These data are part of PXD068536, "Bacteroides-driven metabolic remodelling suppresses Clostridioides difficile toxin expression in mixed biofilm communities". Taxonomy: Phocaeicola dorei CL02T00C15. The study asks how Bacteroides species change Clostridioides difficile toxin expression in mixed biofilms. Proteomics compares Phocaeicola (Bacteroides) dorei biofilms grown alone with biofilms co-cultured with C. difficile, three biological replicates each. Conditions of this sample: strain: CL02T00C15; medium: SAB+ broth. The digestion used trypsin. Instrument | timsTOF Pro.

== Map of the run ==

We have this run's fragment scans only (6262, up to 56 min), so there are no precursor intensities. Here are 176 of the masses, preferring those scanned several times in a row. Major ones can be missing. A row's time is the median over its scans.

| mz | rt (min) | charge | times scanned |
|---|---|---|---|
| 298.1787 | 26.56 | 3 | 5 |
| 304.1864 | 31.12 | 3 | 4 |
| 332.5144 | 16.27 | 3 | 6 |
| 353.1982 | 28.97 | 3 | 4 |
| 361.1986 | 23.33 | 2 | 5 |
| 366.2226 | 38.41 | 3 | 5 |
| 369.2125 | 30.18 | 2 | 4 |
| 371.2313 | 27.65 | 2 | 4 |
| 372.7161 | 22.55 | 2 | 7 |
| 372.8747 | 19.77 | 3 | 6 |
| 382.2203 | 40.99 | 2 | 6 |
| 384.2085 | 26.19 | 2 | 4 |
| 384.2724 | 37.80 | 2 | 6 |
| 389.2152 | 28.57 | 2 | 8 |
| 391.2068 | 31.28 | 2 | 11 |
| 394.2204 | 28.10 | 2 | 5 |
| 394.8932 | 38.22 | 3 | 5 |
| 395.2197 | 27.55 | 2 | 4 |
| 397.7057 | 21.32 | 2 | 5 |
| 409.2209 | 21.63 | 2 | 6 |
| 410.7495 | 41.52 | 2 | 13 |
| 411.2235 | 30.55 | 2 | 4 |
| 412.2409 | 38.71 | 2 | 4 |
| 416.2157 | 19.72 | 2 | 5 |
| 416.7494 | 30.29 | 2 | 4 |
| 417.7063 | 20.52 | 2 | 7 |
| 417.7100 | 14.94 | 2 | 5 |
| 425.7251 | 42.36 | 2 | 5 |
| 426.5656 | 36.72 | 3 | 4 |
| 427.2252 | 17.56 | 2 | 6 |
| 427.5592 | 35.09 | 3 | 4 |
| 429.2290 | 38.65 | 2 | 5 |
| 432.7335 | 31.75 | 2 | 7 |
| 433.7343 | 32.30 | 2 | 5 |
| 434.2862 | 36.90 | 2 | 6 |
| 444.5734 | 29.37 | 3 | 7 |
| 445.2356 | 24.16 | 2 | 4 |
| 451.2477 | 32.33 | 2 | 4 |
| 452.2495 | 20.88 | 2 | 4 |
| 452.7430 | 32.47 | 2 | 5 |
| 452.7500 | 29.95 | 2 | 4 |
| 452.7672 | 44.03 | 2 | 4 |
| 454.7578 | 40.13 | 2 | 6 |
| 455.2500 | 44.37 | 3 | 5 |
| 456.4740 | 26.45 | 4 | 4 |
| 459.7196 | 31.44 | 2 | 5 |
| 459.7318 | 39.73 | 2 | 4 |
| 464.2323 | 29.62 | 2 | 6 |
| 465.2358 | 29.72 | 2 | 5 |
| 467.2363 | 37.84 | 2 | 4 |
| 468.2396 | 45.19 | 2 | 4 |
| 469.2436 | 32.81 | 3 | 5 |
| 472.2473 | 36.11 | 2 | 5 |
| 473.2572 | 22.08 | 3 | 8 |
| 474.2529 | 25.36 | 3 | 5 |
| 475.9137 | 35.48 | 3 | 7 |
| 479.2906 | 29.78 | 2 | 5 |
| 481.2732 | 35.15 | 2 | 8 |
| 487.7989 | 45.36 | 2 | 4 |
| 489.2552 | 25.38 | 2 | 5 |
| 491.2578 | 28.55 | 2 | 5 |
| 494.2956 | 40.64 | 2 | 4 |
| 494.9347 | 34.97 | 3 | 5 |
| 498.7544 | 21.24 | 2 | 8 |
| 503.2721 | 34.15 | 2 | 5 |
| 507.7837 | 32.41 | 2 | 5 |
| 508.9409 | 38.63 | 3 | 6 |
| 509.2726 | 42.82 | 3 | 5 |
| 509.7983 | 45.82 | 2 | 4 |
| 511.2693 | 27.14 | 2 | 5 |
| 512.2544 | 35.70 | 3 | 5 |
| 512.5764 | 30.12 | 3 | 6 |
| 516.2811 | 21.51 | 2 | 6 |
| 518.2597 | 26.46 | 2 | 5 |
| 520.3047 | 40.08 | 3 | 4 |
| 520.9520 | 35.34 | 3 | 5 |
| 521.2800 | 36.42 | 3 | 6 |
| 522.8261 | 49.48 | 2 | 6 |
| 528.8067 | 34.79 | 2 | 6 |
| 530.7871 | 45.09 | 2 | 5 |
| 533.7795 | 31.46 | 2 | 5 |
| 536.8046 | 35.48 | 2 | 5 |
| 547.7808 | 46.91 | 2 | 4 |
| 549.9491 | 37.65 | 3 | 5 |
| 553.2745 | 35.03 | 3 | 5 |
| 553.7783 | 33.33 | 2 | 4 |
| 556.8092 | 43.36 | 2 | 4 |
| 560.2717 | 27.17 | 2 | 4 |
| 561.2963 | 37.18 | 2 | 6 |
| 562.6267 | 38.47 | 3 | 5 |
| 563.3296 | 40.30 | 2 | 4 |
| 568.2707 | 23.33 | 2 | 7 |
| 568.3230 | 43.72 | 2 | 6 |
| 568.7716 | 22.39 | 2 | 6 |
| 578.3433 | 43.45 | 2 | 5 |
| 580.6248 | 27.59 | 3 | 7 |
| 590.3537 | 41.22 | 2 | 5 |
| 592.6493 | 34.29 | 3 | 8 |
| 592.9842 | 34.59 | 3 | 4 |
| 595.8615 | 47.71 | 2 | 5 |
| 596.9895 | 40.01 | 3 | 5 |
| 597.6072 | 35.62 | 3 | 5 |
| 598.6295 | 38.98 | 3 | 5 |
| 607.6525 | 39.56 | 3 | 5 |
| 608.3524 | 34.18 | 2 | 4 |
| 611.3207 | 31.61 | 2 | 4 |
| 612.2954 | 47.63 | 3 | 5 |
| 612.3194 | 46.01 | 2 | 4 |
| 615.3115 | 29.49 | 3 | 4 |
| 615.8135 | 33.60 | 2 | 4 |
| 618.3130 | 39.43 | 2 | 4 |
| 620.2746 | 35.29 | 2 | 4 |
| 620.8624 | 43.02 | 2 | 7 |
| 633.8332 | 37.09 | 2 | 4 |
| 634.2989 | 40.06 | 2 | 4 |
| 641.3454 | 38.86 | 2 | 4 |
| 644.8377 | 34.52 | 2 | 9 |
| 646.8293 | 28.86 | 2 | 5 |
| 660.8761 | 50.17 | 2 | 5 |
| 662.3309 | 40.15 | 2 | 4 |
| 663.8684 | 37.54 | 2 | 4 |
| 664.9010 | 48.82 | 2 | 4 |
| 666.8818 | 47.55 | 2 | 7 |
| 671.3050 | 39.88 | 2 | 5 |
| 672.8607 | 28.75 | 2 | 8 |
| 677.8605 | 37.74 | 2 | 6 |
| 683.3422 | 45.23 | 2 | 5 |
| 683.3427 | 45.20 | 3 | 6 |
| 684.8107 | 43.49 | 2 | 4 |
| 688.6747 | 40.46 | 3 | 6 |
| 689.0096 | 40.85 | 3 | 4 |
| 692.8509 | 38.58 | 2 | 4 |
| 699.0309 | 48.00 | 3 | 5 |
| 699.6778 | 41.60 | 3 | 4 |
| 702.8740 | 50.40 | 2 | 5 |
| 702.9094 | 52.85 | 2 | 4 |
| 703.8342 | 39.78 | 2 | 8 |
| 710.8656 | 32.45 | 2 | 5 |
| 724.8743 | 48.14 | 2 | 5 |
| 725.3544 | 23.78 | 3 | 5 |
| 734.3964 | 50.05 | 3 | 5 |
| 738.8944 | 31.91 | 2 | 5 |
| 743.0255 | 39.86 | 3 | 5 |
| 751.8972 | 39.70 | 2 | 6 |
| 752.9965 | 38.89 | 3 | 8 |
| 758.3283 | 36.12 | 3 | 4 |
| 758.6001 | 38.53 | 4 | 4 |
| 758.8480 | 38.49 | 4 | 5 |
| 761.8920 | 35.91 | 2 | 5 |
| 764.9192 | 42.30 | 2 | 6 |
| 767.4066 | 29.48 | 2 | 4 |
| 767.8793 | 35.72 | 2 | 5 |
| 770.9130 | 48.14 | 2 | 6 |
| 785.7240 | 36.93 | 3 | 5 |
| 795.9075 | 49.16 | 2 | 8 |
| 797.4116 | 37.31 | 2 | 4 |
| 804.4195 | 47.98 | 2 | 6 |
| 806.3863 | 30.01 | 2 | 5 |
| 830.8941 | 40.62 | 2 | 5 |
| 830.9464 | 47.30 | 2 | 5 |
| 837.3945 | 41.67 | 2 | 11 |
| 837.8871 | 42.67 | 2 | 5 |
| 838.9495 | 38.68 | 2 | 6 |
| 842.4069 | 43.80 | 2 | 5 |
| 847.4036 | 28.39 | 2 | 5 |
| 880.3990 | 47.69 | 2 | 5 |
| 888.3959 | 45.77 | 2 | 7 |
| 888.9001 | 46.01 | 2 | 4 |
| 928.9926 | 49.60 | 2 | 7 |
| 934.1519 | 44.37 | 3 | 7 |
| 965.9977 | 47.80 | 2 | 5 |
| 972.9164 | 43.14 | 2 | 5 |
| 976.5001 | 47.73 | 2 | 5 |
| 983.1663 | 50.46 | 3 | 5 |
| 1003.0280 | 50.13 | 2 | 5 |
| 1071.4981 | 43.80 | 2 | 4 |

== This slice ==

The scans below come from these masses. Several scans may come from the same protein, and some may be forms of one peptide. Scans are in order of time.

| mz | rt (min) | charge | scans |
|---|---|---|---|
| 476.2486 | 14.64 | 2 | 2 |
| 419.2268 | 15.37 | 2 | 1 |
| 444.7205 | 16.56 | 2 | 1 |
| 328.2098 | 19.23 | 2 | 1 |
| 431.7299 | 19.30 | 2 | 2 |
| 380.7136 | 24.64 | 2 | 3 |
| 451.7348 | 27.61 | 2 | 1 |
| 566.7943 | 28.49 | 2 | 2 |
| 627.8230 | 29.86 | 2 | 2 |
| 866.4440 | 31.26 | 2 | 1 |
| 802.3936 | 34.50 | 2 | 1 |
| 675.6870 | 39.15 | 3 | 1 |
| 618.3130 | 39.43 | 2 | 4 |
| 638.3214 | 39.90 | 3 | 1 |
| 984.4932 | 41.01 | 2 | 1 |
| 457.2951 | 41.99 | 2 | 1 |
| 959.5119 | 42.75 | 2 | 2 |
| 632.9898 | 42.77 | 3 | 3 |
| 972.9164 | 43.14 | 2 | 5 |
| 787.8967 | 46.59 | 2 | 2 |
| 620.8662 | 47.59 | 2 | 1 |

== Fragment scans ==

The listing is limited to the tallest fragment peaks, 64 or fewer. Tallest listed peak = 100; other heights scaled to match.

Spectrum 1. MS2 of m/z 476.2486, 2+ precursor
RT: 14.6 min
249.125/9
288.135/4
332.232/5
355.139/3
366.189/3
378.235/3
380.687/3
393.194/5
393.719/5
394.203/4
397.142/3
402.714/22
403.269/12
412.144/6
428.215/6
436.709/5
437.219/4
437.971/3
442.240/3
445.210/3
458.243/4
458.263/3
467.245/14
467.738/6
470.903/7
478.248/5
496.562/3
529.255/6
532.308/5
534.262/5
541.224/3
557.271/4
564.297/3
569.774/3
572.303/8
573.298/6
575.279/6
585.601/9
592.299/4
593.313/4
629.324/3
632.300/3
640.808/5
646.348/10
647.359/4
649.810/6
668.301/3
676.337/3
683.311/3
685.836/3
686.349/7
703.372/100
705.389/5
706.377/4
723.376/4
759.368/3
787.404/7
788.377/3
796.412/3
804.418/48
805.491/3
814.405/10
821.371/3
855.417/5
Best match: FTGNEAGKK
ID confidence: 99%
From: Phosphoenolpyruvate carboxykinase (ATP) (pckA, A0A5C6KYV7)
Assigned peaks: 332.232 y3 +GKK; 403.269 y4 +A; 532.308 y5 +E; 646.348 y6 +N; 703.372 y7 +G; 804.418 y8 +T; 402.714 y8++; 249.125 b2 +FT; 629.324 y6-NH3; 686.349 y7-NH3; 787.404 y8-NH3; 394.203 y8-NH3++; 288.135 b3-H2O; 467.245 precursor-H2O++; 467.738 precursor-NH3++

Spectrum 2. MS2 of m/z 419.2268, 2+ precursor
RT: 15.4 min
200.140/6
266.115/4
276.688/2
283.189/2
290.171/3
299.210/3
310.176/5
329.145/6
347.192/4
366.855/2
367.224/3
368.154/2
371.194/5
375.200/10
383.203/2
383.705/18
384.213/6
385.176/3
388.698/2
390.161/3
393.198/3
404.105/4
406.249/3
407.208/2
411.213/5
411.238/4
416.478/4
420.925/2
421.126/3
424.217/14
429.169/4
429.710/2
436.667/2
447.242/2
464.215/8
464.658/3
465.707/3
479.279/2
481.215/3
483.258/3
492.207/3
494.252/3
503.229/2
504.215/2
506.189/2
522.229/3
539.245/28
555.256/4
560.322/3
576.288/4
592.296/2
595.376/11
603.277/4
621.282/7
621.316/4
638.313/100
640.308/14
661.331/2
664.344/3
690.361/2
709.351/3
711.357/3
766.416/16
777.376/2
Best match: AKVDNYK
ID confidence: 98%
From: Phosphoenolpyruvate carboxykinase (ATP) (pckA, A0A5C6KYV7)
Assigned peaks: 310.176 y2 +YK; 424.217 y3 +N; 539.245 y4 +D; 638.313 y5 +V; 766.416 y6 +K; 383.705 y6++; 200.140 b2 +AK; 299.210 b3 +V; 522.229 y4-NH3; 621.282 y5-NH3; 375.200 y6-NH3++; 329.145 internal VDN; 492.207 internal VDNY

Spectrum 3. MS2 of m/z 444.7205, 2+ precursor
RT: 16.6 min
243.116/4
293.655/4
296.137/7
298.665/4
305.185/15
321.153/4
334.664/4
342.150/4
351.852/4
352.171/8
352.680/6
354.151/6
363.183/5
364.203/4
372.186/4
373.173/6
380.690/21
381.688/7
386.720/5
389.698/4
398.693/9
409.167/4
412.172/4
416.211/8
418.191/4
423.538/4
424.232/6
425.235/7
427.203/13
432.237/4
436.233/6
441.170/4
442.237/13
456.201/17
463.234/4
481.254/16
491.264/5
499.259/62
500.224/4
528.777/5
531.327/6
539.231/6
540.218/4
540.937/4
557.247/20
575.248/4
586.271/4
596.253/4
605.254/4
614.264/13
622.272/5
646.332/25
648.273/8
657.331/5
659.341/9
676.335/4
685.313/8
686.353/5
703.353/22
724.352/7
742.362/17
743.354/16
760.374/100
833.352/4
Best match: GAGGFGHTGK
ID confidence: 99%
From: Deoxyuridine 5'-triphosphate nucleotidohydrolase (dut, A0AA95HM11)
Assigned peaks: 305.185 y3 +TGK; 442.237 y4 +H; 499.259 y5 +G; 646.332 y6 +F; 703.353 y7 +G; 760.374 y8 +G; 380.690 y8++; 416.211 y9++ +A; 685.313 b8; 424.232 y4-H2O; 481.254 y5-H2O; 742.362 y8-H2O; 743.354 y8-NH3; 296.137 internal GHT

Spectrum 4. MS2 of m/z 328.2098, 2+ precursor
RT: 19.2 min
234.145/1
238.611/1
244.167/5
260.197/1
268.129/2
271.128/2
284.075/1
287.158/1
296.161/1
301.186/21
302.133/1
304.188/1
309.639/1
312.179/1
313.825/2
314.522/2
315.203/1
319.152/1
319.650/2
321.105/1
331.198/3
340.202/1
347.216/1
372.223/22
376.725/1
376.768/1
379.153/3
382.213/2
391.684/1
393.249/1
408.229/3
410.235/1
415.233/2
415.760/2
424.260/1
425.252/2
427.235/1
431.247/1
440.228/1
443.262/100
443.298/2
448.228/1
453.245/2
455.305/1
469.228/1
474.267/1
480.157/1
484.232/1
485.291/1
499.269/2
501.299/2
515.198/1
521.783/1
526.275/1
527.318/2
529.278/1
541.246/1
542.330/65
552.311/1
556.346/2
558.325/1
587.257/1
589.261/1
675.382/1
Best match: LVAAGPK
ID confidence: 99%
From: Phosphoenolpyruvate carboxykinase (ATP) (pckA, A0A5C6KYV7)
Assigned peaks: 244.167 y2 +PK; 301.186 y3 +G; 372.223 y4 +A; 443.262 y5 +A; 542.330 y6 +V

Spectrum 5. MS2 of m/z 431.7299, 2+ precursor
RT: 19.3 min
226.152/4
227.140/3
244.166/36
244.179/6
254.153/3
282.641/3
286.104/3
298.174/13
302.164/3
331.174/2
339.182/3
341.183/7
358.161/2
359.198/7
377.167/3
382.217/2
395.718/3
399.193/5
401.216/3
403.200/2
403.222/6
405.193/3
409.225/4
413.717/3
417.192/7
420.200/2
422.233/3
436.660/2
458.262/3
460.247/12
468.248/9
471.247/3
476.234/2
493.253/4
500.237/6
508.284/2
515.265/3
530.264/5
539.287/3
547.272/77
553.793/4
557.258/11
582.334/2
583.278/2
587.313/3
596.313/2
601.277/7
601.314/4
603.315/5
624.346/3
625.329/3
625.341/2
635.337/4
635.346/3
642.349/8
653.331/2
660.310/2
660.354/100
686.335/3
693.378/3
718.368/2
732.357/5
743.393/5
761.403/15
Best match: TTLSTDPK
ID confidence: 99%
From: Phosphoenolpyruvate carboxykinase (ATP) (pckA, A0A5C6KYV7)
Assigned peaks: 244.166 y2 +PK; 359.198 y3 +D; 460.247 y4 +T; 547.272 y5 +S; 660.354 y6 +L; 761.403 y7 +T; 403.222 b4; 227.140 y2-NH3; 341.183 y3-H2O; 642.349 y6-H2O; 743.393 y7-H2O; 298.174 b3-H2O; 601.277 b6-H2O

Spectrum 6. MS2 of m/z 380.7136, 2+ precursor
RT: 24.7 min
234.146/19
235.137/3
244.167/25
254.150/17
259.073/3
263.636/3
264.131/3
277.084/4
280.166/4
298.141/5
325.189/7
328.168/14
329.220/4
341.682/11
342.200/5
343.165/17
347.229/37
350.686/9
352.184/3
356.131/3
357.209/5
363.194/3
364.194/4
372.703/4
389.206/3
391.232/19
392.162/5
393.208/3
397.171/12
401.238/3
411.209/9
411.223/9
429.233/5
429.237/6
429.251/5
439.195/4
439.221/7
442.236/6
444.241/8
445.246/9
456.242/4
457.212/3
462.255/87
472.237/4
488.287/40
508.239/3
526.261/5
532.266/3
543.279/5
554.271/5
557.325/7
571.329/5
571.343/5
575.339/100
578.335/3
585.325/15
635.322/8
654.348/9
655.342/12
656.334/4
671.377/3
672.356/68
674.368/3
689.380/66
Best match: ANLDLSK
ID confidence: 98%
From: Phosphoenolpyruvate carboxykinase (ATP) (pckA, A0A5C6KYV7)
Assigned peaks: 234.146 y2 +SK; 347.229 y3 +L; 462.255 y4 +D; 575.339 y5 +L; 689.380 y6 +N; 329.220 y3-H2O; 444.241 y4-H2O; 557.325 y5-H2O; 671.377 y6-H2O; 672.356 y6-NH3; 397.171 b4-NH3; 342.200 internal LDL; 429.233 internal LDLS; 456.242 internal NLDL

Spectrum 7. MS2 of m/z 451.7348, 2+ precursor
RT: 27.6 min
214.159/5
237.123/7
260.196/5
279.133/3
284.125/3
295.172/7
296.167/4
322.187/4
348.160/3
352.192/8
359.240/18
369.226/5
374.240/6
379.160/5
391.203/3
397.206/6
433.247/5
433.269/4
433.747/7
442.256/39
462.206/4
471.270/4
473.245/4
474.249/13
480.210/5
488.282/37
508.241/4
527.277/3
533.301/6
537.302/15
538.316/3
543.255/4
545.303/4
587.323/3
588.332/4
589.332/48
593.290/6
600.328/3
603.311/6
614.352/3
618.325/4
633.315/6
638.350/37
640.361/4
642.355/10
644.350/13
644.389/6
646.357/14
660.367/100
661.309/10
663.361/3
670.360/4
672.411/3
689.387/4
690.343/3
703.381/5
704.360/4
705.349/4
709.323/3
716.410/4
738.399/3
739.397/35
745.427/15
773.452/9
Best match: YTTYNLK
ID confidence: 99%
From: DUF5034 domain-containing protein (DWW04_05280, A0A412ZIW3)
Assigned peaks: 260.196 y2 +LK; 374.240 y3 +N; 537.302 y4 +Y; 638.350 y5 +T; 739.397 y6 +T; 237.123 a2

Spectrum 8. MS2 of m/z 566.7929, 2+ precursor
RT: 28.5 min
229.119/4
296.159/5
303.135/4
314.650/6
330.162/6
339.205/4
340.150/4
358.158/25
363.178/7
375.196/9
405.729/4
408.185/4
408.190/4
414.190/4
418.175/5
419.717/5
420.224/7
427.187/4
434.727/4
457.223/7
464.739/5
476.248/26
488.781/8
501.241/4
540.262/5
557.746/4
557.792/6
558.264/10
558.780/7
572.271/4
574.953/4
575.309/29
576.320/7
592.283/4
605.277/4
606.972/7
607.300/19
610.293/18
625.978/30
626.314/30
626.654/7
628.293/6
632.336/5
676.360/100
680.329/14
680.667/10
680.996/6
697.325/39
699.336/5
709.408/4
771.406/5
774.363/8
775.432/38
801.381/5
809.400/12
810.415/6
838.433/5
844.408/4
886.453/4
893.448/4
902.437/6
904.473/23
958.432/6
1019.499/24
Best match: IDEVTVTAER
ID confidence: 99%
From: TonB-dependent receptor (DWW04_14095, A0A412Z3U8)
Assigned peaks: 375.196 y3 +AER; 476.248 y4 +T; 575.309 y5 +V; 676.360 y6 +T; 775.432 y7 +V; 904.473 y8 +E; 1019.499 y9 +D; 229.119 b2 +ID; 358.158 b3 +E; 457.223 b4 +V; 886.453 y8-H2O; 501.241 y9-H2O++; 340.150 b3-H2O; 540.262 b5-H2O; 330.162 a3; 557.792 precursor-H2O++

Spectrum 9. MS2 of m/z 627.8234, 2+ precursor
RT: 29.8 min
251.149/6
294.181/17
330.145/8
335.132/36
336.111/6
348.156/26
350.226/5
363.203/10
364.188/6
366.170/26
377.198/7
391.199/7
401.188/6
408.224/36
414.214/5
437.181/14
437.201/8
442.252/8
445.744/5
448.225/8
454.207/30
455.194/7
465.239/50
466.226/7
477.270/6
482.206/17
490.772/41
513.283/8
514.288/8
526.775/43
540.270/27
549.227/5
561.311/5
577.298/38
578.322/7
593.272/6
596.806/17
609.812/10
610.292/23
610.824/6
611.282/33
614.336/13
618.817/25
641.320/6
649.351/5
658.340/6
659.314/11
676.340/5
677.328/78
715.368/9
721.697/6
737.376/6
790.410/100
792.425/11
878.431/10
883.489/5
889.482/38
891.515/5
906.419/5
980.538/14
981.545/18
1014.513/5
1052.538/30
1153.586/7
Best match: TTYVLHYTEK
ID confidence: 99%
From: DUF5034 domain-containing protein (DWW04_05280, A0A412ZIW3)
Assigned peaks: 377.198 y3 +TEK; 540.270 y4 +Y; 677.328 y5 +H; 790.410 y6 +L; 889.482 y7 +V; 1052.538 y8 +Y; 526.775 y8++; 1153.586 y9 +T; 577.298 y9++; 366.170 b3 +TTY; 465.239 b4 +V; 578.322 b5 +L; 715.368 b6 +H; 878.431 b7 +Y; 659.314 y5-H2O; 348.156 b3-H2O; 618.817 precursor-H2O++; 251.149 internal LH; 364.188 internal TYV; 414.214 internal LHY; 477.270 internal TYVL; 513.283 internal YVLH

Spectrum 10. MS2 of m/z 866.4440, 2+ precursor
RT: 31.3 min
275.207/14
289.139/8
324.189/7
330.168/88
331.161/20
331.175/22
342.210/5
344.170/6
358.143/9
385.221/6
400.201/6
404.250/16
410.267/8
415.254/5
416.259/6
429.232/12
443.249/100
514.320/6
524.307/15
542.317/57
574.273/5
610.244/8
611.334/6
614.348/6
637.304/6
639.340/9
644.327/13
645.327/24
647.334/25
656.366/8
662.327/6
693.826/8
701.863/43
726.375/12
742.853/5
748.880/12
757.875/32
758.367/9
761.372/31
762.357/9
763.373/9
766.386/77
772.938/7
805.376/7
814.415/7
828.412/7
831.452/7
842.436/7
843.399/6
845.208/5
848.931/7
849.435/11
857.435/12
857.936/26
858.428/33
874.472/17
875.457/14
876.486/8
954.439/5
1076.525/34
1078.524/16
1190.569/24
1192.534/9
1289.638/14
Best match: SIEIVNSDINNEEKK
ID confidence: 99%
From: DUF5034 domain-containing protein (DWW04_05280, A0A412ZIW3)
Assigned peaks: 275.207 y2 +KK; 404.250 y3 +E; 647.334 y5 +NE; 761.372 y6 +N; 874.472 y7 +I; 1076.525 y9 +SD; 1190.569 y10 +N; 1289.638 y11 +V; 645.327 y11++; 701.863 y12++ +I; 766.386 y13++ +E; 330.168 b3 +SIE; 443.249 b4 +I; 542.317 b5 +V; 656.366 b6 +N; 858.428 b8 +SD; 757.875 y13-NH3++; 814.415 y14-NH3++; 524.307 b5-H2O; 639.340 b6-NH3; 726.375 b7-NH3; 415.254 a4; 857.435 precursor-H2O++; 857.936 precursor-NH3++

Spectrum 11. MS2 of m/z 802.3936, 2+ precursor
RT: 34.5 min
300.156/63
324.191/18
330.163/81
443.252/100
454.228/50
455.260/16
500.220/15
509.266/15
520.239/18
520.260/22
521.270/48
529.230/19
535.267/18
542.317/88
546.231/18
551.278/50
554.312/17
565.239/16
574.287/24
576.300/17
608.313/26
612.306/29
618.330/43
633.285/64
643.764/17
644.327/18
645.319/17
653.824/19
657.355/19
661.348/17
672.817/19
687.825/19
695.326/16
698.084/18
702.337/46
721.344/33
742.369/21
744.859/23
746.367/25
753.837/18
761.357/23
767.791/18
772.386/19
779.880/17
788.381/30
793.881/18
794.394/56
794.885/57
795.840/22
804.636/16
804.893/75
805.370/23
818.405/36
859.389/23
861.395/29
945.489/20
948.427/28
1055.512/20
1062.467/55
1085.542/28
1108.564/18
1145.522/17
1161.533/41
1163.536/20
Against scan 10, the neutral mass is about 128.10 Da lighter. The peaks in common include scan 10's b3, b4 and b5. Shifted by that mass: that scan's y6 to 633.285 (y5 here), y7 to 746.367 (y6 here), y9 to 948.427 (y8 here), y10 to 1062.467 (y9 here), y11 to 1161.533 (y10 here).
Best match: SIEIVNSDINNEEK
ID confidence: 99%
From: DUF5034 domain-containing protein (DWW04_05280, A0A412ZIW3)
Assigned peaks: 633.285 y5; 746.367 y6 +I; 861.395 y7 +D; 948.427 y8 +S; 1062.467 y9 +N; 1161.533 y10 +V; 702.337 y12++ +EI; 330.163 b3 +SIE; 443.252 b4 +I; 542.317 b5 +V; 1085.542 b10; 793.881 precursor-NH3++

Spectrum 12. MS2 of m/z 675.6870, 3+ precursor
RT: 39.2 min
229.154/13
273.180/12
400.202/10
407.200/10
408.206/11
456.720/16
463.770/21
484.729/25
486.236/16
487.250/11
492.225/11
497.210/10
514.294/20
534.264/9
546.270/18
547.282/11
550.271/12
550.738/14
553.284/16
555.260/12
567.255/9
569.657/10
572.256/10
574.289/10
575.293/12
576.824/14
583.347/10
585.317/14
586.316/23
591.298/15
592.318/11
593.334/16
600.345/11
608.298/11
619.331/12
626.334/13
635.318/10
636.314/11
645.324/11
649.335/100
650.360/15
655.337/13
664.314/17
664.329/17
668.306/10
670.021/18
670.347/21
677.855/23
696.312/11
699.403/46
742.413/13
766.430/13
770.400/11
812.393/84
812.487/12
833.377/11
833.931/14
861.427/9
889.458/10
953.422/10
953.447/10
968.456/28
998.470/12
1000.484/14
Best match: TKEQVILNTWYGGEMKK
ID confidence: 99%
From: Phosphoenolpyruvate carboxykinase (ATP) (pckA, A0A5C6KYV7)
Assigned peaks: 592.318 y5; 649.335 y6 +G; 812.393 y7 +Y; 998.470 y8 +W; 550.271 y9++ +T; 833.931 y14++; 487.250 b4; 586.316 b5 +V; 699.403 b6 +I; 812.487 b7 +L; 463.770 b8++ +N; 514.294 b9++ +T; 575.293 y5-NH3; 889.458 y15-H2O++; 670.021 precursor-NH3+++

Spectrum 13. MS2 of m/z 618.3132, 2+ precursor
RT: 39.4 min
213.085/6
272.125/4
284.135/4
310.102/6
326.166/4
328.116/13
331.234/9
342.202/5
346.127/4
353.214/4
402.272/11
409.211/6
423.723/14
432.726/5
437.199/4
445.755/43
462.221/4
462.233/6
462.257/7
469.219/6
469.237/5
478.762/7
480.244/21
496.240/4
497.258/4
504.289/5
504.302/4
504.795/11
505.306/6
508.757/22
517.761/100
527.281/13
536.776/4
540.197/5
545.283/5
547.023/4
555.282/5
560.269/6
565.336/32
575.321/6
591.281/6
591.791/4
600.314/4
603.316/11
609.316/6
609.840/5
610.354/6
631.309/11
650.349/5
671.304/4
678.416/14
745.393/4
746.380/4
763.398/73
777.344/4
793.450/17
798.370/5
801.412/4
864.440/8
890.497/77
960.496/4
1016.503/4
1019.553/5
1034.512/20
Best match: ESEPDIYAAIK
ID confidence: 99%
From: Phosphoenolpyruvate carboxykinase (ATP) (pckA, A0A5C6KYV7)
Assigned peaks: 331.234 y3 +AIK; 402.272 y4 +A; 565.336 y5 +Y; 678.416 y6 +I; 793.450 y7 +D; 890.497 y8 +P; 445.755 y8++; 1019.553 y9 +E; 346.127 b3 +ESE; 545.283 y10-NH3++; 328.116 b3-H2O; 540.197 b5-H2O; 609.316 precursor-H2O++; 560.269 internal PDIYA; 631.309 internal PDIYAA

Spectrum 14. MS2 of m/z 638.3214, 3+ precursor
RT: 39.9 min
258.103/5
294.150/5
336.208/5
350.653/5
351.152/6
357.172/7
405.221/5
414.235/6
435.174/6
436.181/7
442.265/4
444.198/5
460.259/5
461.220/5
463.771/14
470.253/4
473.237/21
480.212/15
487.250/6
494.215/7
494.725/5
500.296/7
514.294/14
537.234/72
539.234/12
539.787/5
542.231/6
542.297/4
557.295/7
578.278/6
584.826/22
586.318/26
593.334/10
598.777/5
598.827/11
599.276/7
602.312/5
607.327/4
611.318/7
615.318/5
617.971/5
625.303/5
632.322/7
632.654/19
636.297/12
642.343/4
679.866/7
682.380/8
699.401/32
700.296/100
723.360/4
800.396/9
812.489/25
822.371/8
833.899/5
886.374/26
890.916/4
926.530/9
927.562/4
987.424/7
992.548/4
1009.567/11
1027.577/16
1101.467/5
Against scan 12, the neutral mass is about 112.10 Da lighter. Shared peaks include that scan's b4, b5, b6, b7, b8++ and b9++. Moved by the same mass, divided by the ion's charge: scan 12's y5 to 480.212 (y4 here), y6 to 537.234 (y5 here), y7 to 700.296 (y6 here), y8 to 886.374 (y7 here), y9++ to 494.215 (y8++ here).
Best match: TKEQVILNTWYGGEM[+15.9949]K
ID confidence: 99%
From: Phosphoenolpyruvate carboxykinase (ATP) (pckA, A0A5C6KYV7)
Assigned peaks: 294.150 y2 +M[+15.9949]K; 480.212 y4 +GE; 537.234 y5 +G; 700.296 y6 +Y; 350.653 y6++; 886.374 y7 +W; 987.424 y8 +T; 494.215 y8++; 1101.467 y9 +N; 487.250 b4; 586.318 b5 +V; 699.401 b6 +I; 812.489 b7 +L; 926.530 b8 +N; 463.771 b8++; 1027.577 b9 +T; 514.294 b9++; 607.327 b10++ +W; 473.237 y5-CH4SO; 636.297 y6-CH4SO; 435.174 y7-NH3++; 542.231 y9-H2O++; 598.777 y10-H2O++; 833.899 y14-NH3++; 682.380 b6-NH3; 1009.567 b9-H2O; 679.866 b11-H2O++; 632.322 precursor-H2O+++; 442.265 internal ILNT; 599.276 y10-H2O++ 13C

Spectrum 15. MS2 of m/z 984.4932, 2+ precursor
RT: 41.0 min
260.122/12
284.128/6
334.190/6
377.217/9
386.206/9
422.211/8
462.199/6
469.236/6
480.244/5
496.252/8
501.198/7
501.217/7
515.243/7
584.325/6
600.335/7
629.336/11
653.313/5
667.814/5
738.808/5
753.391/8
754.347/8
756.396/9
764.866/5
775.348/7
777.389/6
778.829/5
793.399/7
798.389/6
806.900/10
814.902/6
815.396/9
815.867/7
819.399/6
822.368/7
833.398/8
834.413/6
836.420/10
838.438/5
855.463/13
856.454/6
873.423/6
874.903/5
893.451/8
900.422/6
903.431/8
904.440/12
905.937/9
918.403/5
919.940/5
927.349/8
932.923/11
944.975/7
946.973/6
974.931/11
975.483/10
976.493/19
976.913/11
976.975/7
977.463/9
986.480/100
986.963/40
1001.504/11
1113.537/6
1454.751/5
Best match: GQVTELGAVNVM[+15.9949]TGVYTGR
ID confidence: 90%
From: Phosphoenolpyruvate carboxykinase (ATP) (pckA, A0A5C6KYV7)
Assigned peaks: 496.252 y4; 753.391 y7 +TGV; 900.422 y8 +M[+15.9949]; 1113.537 y10 +NV; 386.206 b4; 515.243 b5 +E; 756.396 b8 +LGA; 855.463 b9 +V; 946.973 y18-H2O++; 838.438 b9-NH3; 1454.751 b15-H2O; 975.483 precursor-H2O++

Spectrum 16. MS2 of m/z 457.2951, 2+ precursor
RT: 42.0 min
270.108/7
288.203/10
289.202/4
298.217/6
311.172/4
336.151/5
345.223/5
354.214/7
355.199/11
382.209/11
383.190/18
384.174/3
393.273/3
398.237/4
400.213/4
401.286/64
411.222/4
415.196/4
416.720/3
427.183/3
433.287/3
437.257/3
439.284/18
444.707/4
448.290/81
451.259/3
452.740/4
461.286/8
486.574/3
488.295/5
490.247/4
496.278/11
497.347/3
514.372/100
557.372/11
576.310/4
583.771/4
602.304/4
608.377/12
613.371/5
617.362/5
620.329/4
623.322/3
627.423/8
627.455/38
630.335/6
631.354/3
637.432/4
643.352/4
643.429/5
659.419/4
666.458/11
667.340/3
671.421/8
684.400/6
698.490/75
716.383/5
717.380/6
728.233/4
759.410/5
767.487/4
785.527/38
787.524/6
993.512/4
Best match: QSALLIIR
ID confidence: 99%
From: Endonuclease/exonuclease/phosphatase family protein (FSA04_14190, A0A5C6L227)
Assigned peaks: 288.203 y2 +IR; 401.286 y3 +I; 514.372 y4 +L; 627.455 y5 +L; 698.490 y6 +A; 785.527 y7 +S; 400.213 b4; 497.347 y4-NH3; 270.108 b3-NH3; 382.209 b4-H2O; 383.190 b4-NH3; 496.278 b5-NH3; 608.377 b6-H2O; 448.290 precursor-H2O++

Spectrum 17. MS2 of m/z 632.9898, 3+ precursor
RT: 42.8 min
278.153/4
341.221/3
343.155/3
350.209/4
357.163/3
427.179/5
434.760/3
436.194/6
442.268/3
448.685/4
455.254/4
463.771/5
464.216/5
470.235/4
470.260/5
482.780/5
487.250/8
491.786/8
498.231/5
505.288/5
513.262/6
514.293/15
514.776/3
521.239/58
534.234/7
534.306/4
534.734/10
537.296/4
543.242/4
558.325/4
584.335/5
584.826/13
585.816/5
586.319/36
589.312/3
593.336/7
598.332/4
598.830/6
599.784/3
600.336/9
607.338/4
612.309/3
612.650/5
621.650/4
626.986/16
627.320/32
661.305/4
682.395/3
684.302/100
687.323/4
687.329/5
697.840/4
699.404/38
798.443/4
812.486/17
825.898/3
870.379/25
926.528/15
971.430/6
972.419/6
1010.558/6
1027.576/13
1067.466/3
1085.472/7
Against scan 14, the neutral mass is about 15.99 Da lighter. The peaks in common include that scan's b5, b6, b7, b8, b8++, b9, b9++ and b10++. Shifted by that mass: scan 14's y2 to 278.153, y4 to 464.216, y5 to 521.239, y6 to 684.302, y7 to 870.379.
Best match: TKEQVILNTWYGGEMK
ID confidence: 99%
From: Phosphoenolpyruvate carboxykinase (ATP) (pckA, A0A5C6KYV7)
Assigned peaks: 278.153 y2 +MK; 464.216 y4 +GE; 521.239 y5 +G; 684.302 y6 +Y; 870.379 y7 +W; 971.430 y8 +T; 1085.472 y9 +N; 543.242 y9++; 599.784 y10++ +L; 487.250 b4; 586.319 b5 +V; 699.404 b6 +I; 350.209 b6++; 812.486 b7 +L; 926.528 b8 +N; 463.771 b8++; 1027.576 b9 +T; 514.293 b9++; 607.338 b10++ +W; 427.179 y7-NH3++; 1067.466 y9-H2O; 534.234 y9-H2O++; 825.898 y14-NH3++; 455.254 b8-NH3++; 1010.558 b9-NH3; 505.288 b9-H2O++; 598.332 b10-H2O++; 558.325 a5; 626.986 precursor-H2O+++; 627.320 precursor-NH3+++; 341.221 internal QVI; 442.268 internal ILNT; 470.260 internal EQVI; 598.830 b10-H2O++ 13C

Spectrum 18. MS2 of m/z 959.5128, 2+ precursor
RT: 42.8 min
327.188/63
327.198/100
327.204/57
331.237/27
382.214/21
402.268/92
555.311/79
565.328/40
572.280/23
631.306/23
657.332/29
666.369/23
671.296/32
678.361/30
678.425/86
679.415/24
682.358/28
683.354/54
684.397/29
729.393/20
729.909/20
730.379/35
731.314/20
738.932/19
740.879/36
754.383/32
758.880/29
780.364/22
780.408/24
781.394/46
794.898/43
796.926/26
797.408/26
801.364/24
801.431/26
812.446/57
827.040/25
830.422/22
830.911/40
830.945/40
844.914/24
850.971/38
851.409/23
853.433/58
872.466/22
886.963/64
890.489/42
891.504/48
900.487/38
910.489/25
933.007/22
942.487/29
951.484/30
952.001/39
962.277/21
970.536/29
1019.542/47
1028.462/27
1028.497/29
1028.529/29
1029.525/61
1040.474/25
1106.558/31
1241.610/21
Compared with scan 13, the neutral mass is about 682.40 Da heavier. The peaks in common include that scan's y3, y4, y5, y6, y8 and y9. Moved by the same mass: that scan's b3 to 1028.529 (b9 here).
Best match: VINLDKESEPDIYAAIK
ID confidence: 99%
From: Phosphoenolpyruvate carboxykinase (ATP) (pckA, A0A5C6KYV7)
Assigned peaks: 331.237 y3 +AIK; 402.268 y4 +A; 565.328 y5 +Y; 678.425 y6 +I; 890.489 y8 +PD; 1019.542 y9 +E; 1106.558 y10 +S; 682.358 y12++ +KE; 853.433 y15++ +NLD; 327.204 b3 +VIN; 555.311 b5 +LD; 812.446 b7 +KE; 1028.529 b9 +SE; 758.880 b13++; 844.914 y15-NH3++; 666.369 b6-NH3; 631.306 internal PDIYAA

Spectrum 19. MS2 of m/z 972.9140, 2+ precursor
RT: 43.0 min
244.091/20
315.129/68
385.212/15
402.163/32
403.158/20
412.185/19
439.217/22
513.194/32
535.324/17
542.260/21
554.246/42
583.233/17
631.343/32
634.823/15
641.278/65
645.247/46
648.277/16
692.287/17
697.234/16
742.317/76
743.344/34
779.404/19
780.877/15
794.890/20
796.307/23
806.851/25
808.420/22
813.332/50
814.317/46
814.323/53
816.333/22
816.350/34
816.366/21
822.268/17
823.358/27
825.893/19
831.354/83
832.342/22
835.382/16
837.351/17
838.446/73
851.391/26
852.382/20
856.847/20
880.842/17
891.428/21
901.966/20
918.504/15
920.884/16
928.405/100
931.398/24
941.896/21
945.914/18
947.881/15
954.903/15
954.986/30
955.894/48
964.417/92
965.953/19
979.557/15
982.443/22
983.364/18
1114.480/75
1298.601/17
Best match: NEASENSVWWTSDEYK
ID confidence: 99%
From: Phosphoenolpyruvate carboxykinase (ATP) (pckA, A0A5C6KYV7)
Assigned peaks: 439.217 y3 +EYK; 554.246 y4 +D; 641.278 y5 +S; 742.317 y6 +T; 928.405 y7 +W; 1114.480 y8 +W; 244.091 b2 +NE; 315.129 b3 +A; 402.163 b4 +S; 645.247 b6 +EN; 831.354 b8 +SV; 806.851 y13-H2O++; 513.194 b5-H2O; 813.332 b8-H2O; 814.323 b8-NH3; 964.417 precursor-NH3++

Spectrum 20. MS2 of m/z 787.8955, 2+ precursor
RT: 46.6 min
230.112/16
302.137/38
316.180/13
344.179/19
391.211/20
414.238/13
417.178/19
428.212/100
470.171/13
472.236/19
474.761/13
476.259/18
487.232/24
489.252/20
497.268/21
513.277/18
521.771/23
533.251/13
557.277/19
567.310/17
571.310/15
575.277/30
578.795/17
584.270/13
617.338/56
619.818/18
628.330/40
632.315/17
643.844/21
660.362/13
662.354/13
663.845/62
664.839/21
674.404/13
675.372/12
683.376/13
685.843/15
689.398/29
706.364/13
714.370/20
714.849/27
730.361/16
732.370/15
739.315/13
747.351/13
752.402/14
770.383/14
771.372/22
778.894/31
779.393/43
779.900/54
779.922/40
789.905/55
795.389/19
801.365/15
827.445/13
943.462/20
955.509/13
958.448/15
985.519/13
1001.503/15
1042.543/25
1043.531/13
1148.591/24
Best match: KNFNIYYVVNATE
ID confidence: 99%
From: DUF5034 domain-containing protein (DWW04_05280, A0A412ZIW3)
Assigned peaks: 533.251 y5; 632.315 y6 +V; 795.389 y7 +Y; 958.448 y8 +Y; 617.338 b5; 943.462 b7 +YY; 472.236 b7++; 1042.543 b8 +V; 521.771 b8++; 571.310 b9++ +V; 628.330 b10++ +N; 663.845 b11++ +A; 714.370 b12++ +T; 302.137 y3-H2O; 487.232 b4-NH3; 619.818 b10-NH3++; 778.894 precursor-H2O++; 779.393 precursor-NH3++; 779.900 precursor-NH3++ 13C

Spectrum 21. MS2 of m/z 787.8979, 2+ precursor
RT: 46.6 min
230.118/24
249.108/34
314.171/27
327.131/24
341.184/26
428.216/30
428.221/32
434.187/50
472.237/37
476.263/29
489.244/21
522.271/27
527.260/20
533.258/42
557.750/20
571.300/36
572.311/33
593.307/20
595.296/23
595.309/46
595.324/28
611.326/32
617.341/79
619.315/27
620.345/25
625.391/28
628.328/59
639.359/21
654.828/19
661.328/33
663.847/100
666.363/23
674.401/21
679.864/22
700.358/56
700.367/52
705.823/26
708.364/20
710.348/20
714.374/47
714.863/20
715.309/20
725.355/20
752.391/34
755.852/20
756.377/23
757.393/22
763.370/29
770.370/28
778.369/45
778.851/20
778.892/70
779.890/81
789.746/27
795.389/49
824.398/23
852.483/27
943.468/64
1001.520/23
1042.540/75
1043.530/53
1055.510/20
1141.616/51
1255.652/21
The same precursor as scan 20 and at about the same time. Shared peaks include that scan's b7++, b8, b9++, b10++, b11++, b12++, y5 and y7.
Best match: KNFNIYYVVNATE
ID confidence: 99%
From: DUF5034 domain-containing protein (DWW04_05280, A0A412ZIW3)
Assigned peaks: 249.108 y2 +TE; 434.187 y4 +NA; 533.258 y5 +V; 795.389 y7 +YV; 617.341 b5; 943.468 b7 +YY; 472.237 b7++; 1042.540 b8 +V; 1141.616 b9 +V; 571.300 b9++; 1255.652 b10 +N; 628.328 b10++; 663.847 b11++ +A; 714.374 b12++ +T; 778.369 y7-NH3; 763.370 b6-NH3; 619.315 b10-H2O++; 778.892 precursor-H2O++; 489.244 internal NFNI

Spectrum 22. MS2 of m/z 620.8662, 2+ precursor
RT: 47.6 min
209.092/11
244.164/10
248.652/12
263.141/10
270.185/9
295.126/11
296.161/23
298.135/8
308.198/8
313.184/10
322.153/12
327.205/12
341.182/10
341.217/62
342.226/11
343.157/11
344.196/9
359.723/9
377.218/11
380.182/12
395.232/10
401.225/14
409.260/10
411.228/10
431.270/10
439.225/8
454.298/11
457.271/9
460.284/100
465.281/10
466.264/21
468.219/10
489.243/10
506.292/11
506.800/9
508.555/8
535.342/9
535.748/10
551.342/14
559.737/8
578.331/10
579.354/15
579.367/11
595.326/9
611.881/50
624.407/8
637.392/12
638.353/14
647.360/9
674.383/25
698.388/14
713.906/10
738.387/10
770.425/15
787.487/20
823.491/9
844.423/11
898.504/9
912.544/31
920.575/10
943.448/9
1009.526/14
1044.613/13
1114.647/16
Best match: unassigned

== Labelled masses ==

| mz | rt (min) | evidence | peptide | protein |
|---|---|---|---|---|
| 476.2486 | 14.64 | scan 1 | FTGNEAGKK | pckA |
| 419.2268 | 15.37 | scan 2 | AKVDNYK | pckA |
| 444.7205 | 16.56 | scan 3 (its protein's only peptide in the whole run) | GAGGFGHTGK | dut (rests on one peptide) |
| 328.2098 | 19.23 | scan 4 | LVAAGPK | pckA |
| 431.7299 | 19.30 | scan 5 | TTLSTDPK | pckA |
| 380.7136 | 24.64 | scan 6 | ANLDLSK | pckA |
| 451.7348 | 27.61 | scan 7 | YTTYNLK | DUF5034 domain-containing protein (A0A412ZIW3) |
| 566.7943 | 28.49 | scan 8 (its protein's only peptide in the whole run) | IDEVTVTAER | TonB-dependent receptor (A0A412Z3U8) (rests on one peptide) |
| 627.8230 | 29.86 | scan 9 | TTYVLHYTEK | DUF5034 domain-containing protein (A0A412ZIW3) |
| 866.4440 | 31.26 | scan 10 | SIEIVNSDINNEEKK | DUF5034 domain-containing protein (A0A412ZIW3) |
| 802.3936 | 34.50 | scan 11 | SIEIVNSDINNEEK | DUF5034 domain-containing protein (A0A412ZIW3) |
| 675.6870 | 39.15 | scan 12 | TKEQVILNTWYGGEMKK | pckA |
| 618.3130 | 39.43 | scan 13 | ESEPDIYAAIK | pckA |
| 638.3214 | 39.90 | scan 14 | TKEQVILNTWYGGEM[+15.9949]K | pckA |
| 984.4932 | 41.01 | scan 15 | GQVTELGAVNVM[+15.9949]TGVYTGR | pckA |
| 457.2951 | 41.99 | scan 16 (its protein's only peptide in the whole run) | QSALLIIR | Endonuclease/exonuclease/phosphatase family protein (A0A5C6L227) (rests on one peptide) |
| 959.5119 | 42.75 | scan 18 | VINLDKESEPDIYAAIK | pckA |
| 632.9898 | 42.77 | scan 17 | TKEQVILNTWYGGEMK | pckA |
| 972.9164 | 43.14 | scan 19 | NEASENSVWWTSDEYK | pckA |
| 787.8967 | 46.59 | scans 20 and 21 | KNFNIYYVVNATE | DUF5034 domain-containing protein (A0A412ZIW3) |
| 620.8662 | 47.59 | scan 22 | no label | - |

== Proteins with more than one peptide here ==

- Scans 1, 2, 4, 5, 6, 12, 13, 14, 15, 17, 18 and 19: 11 peptides of Phosphoenolpyruvate carboxykinase (ATP) (pckA, A0A5C6KYV7). These scans cover residues 2-8, 41-59, 69-84, 169-175, 191-207, 250-257, 284-300 and 519-534 of its 535 residues.
- Scans 7, 9, 10, 11, 20 and 21: 5 peptides of DUF5034 domain-containing protein (DWW04_05280, A0A412ZIW3). These scans cover residues 107-116 and 149-182 of its 182 residues.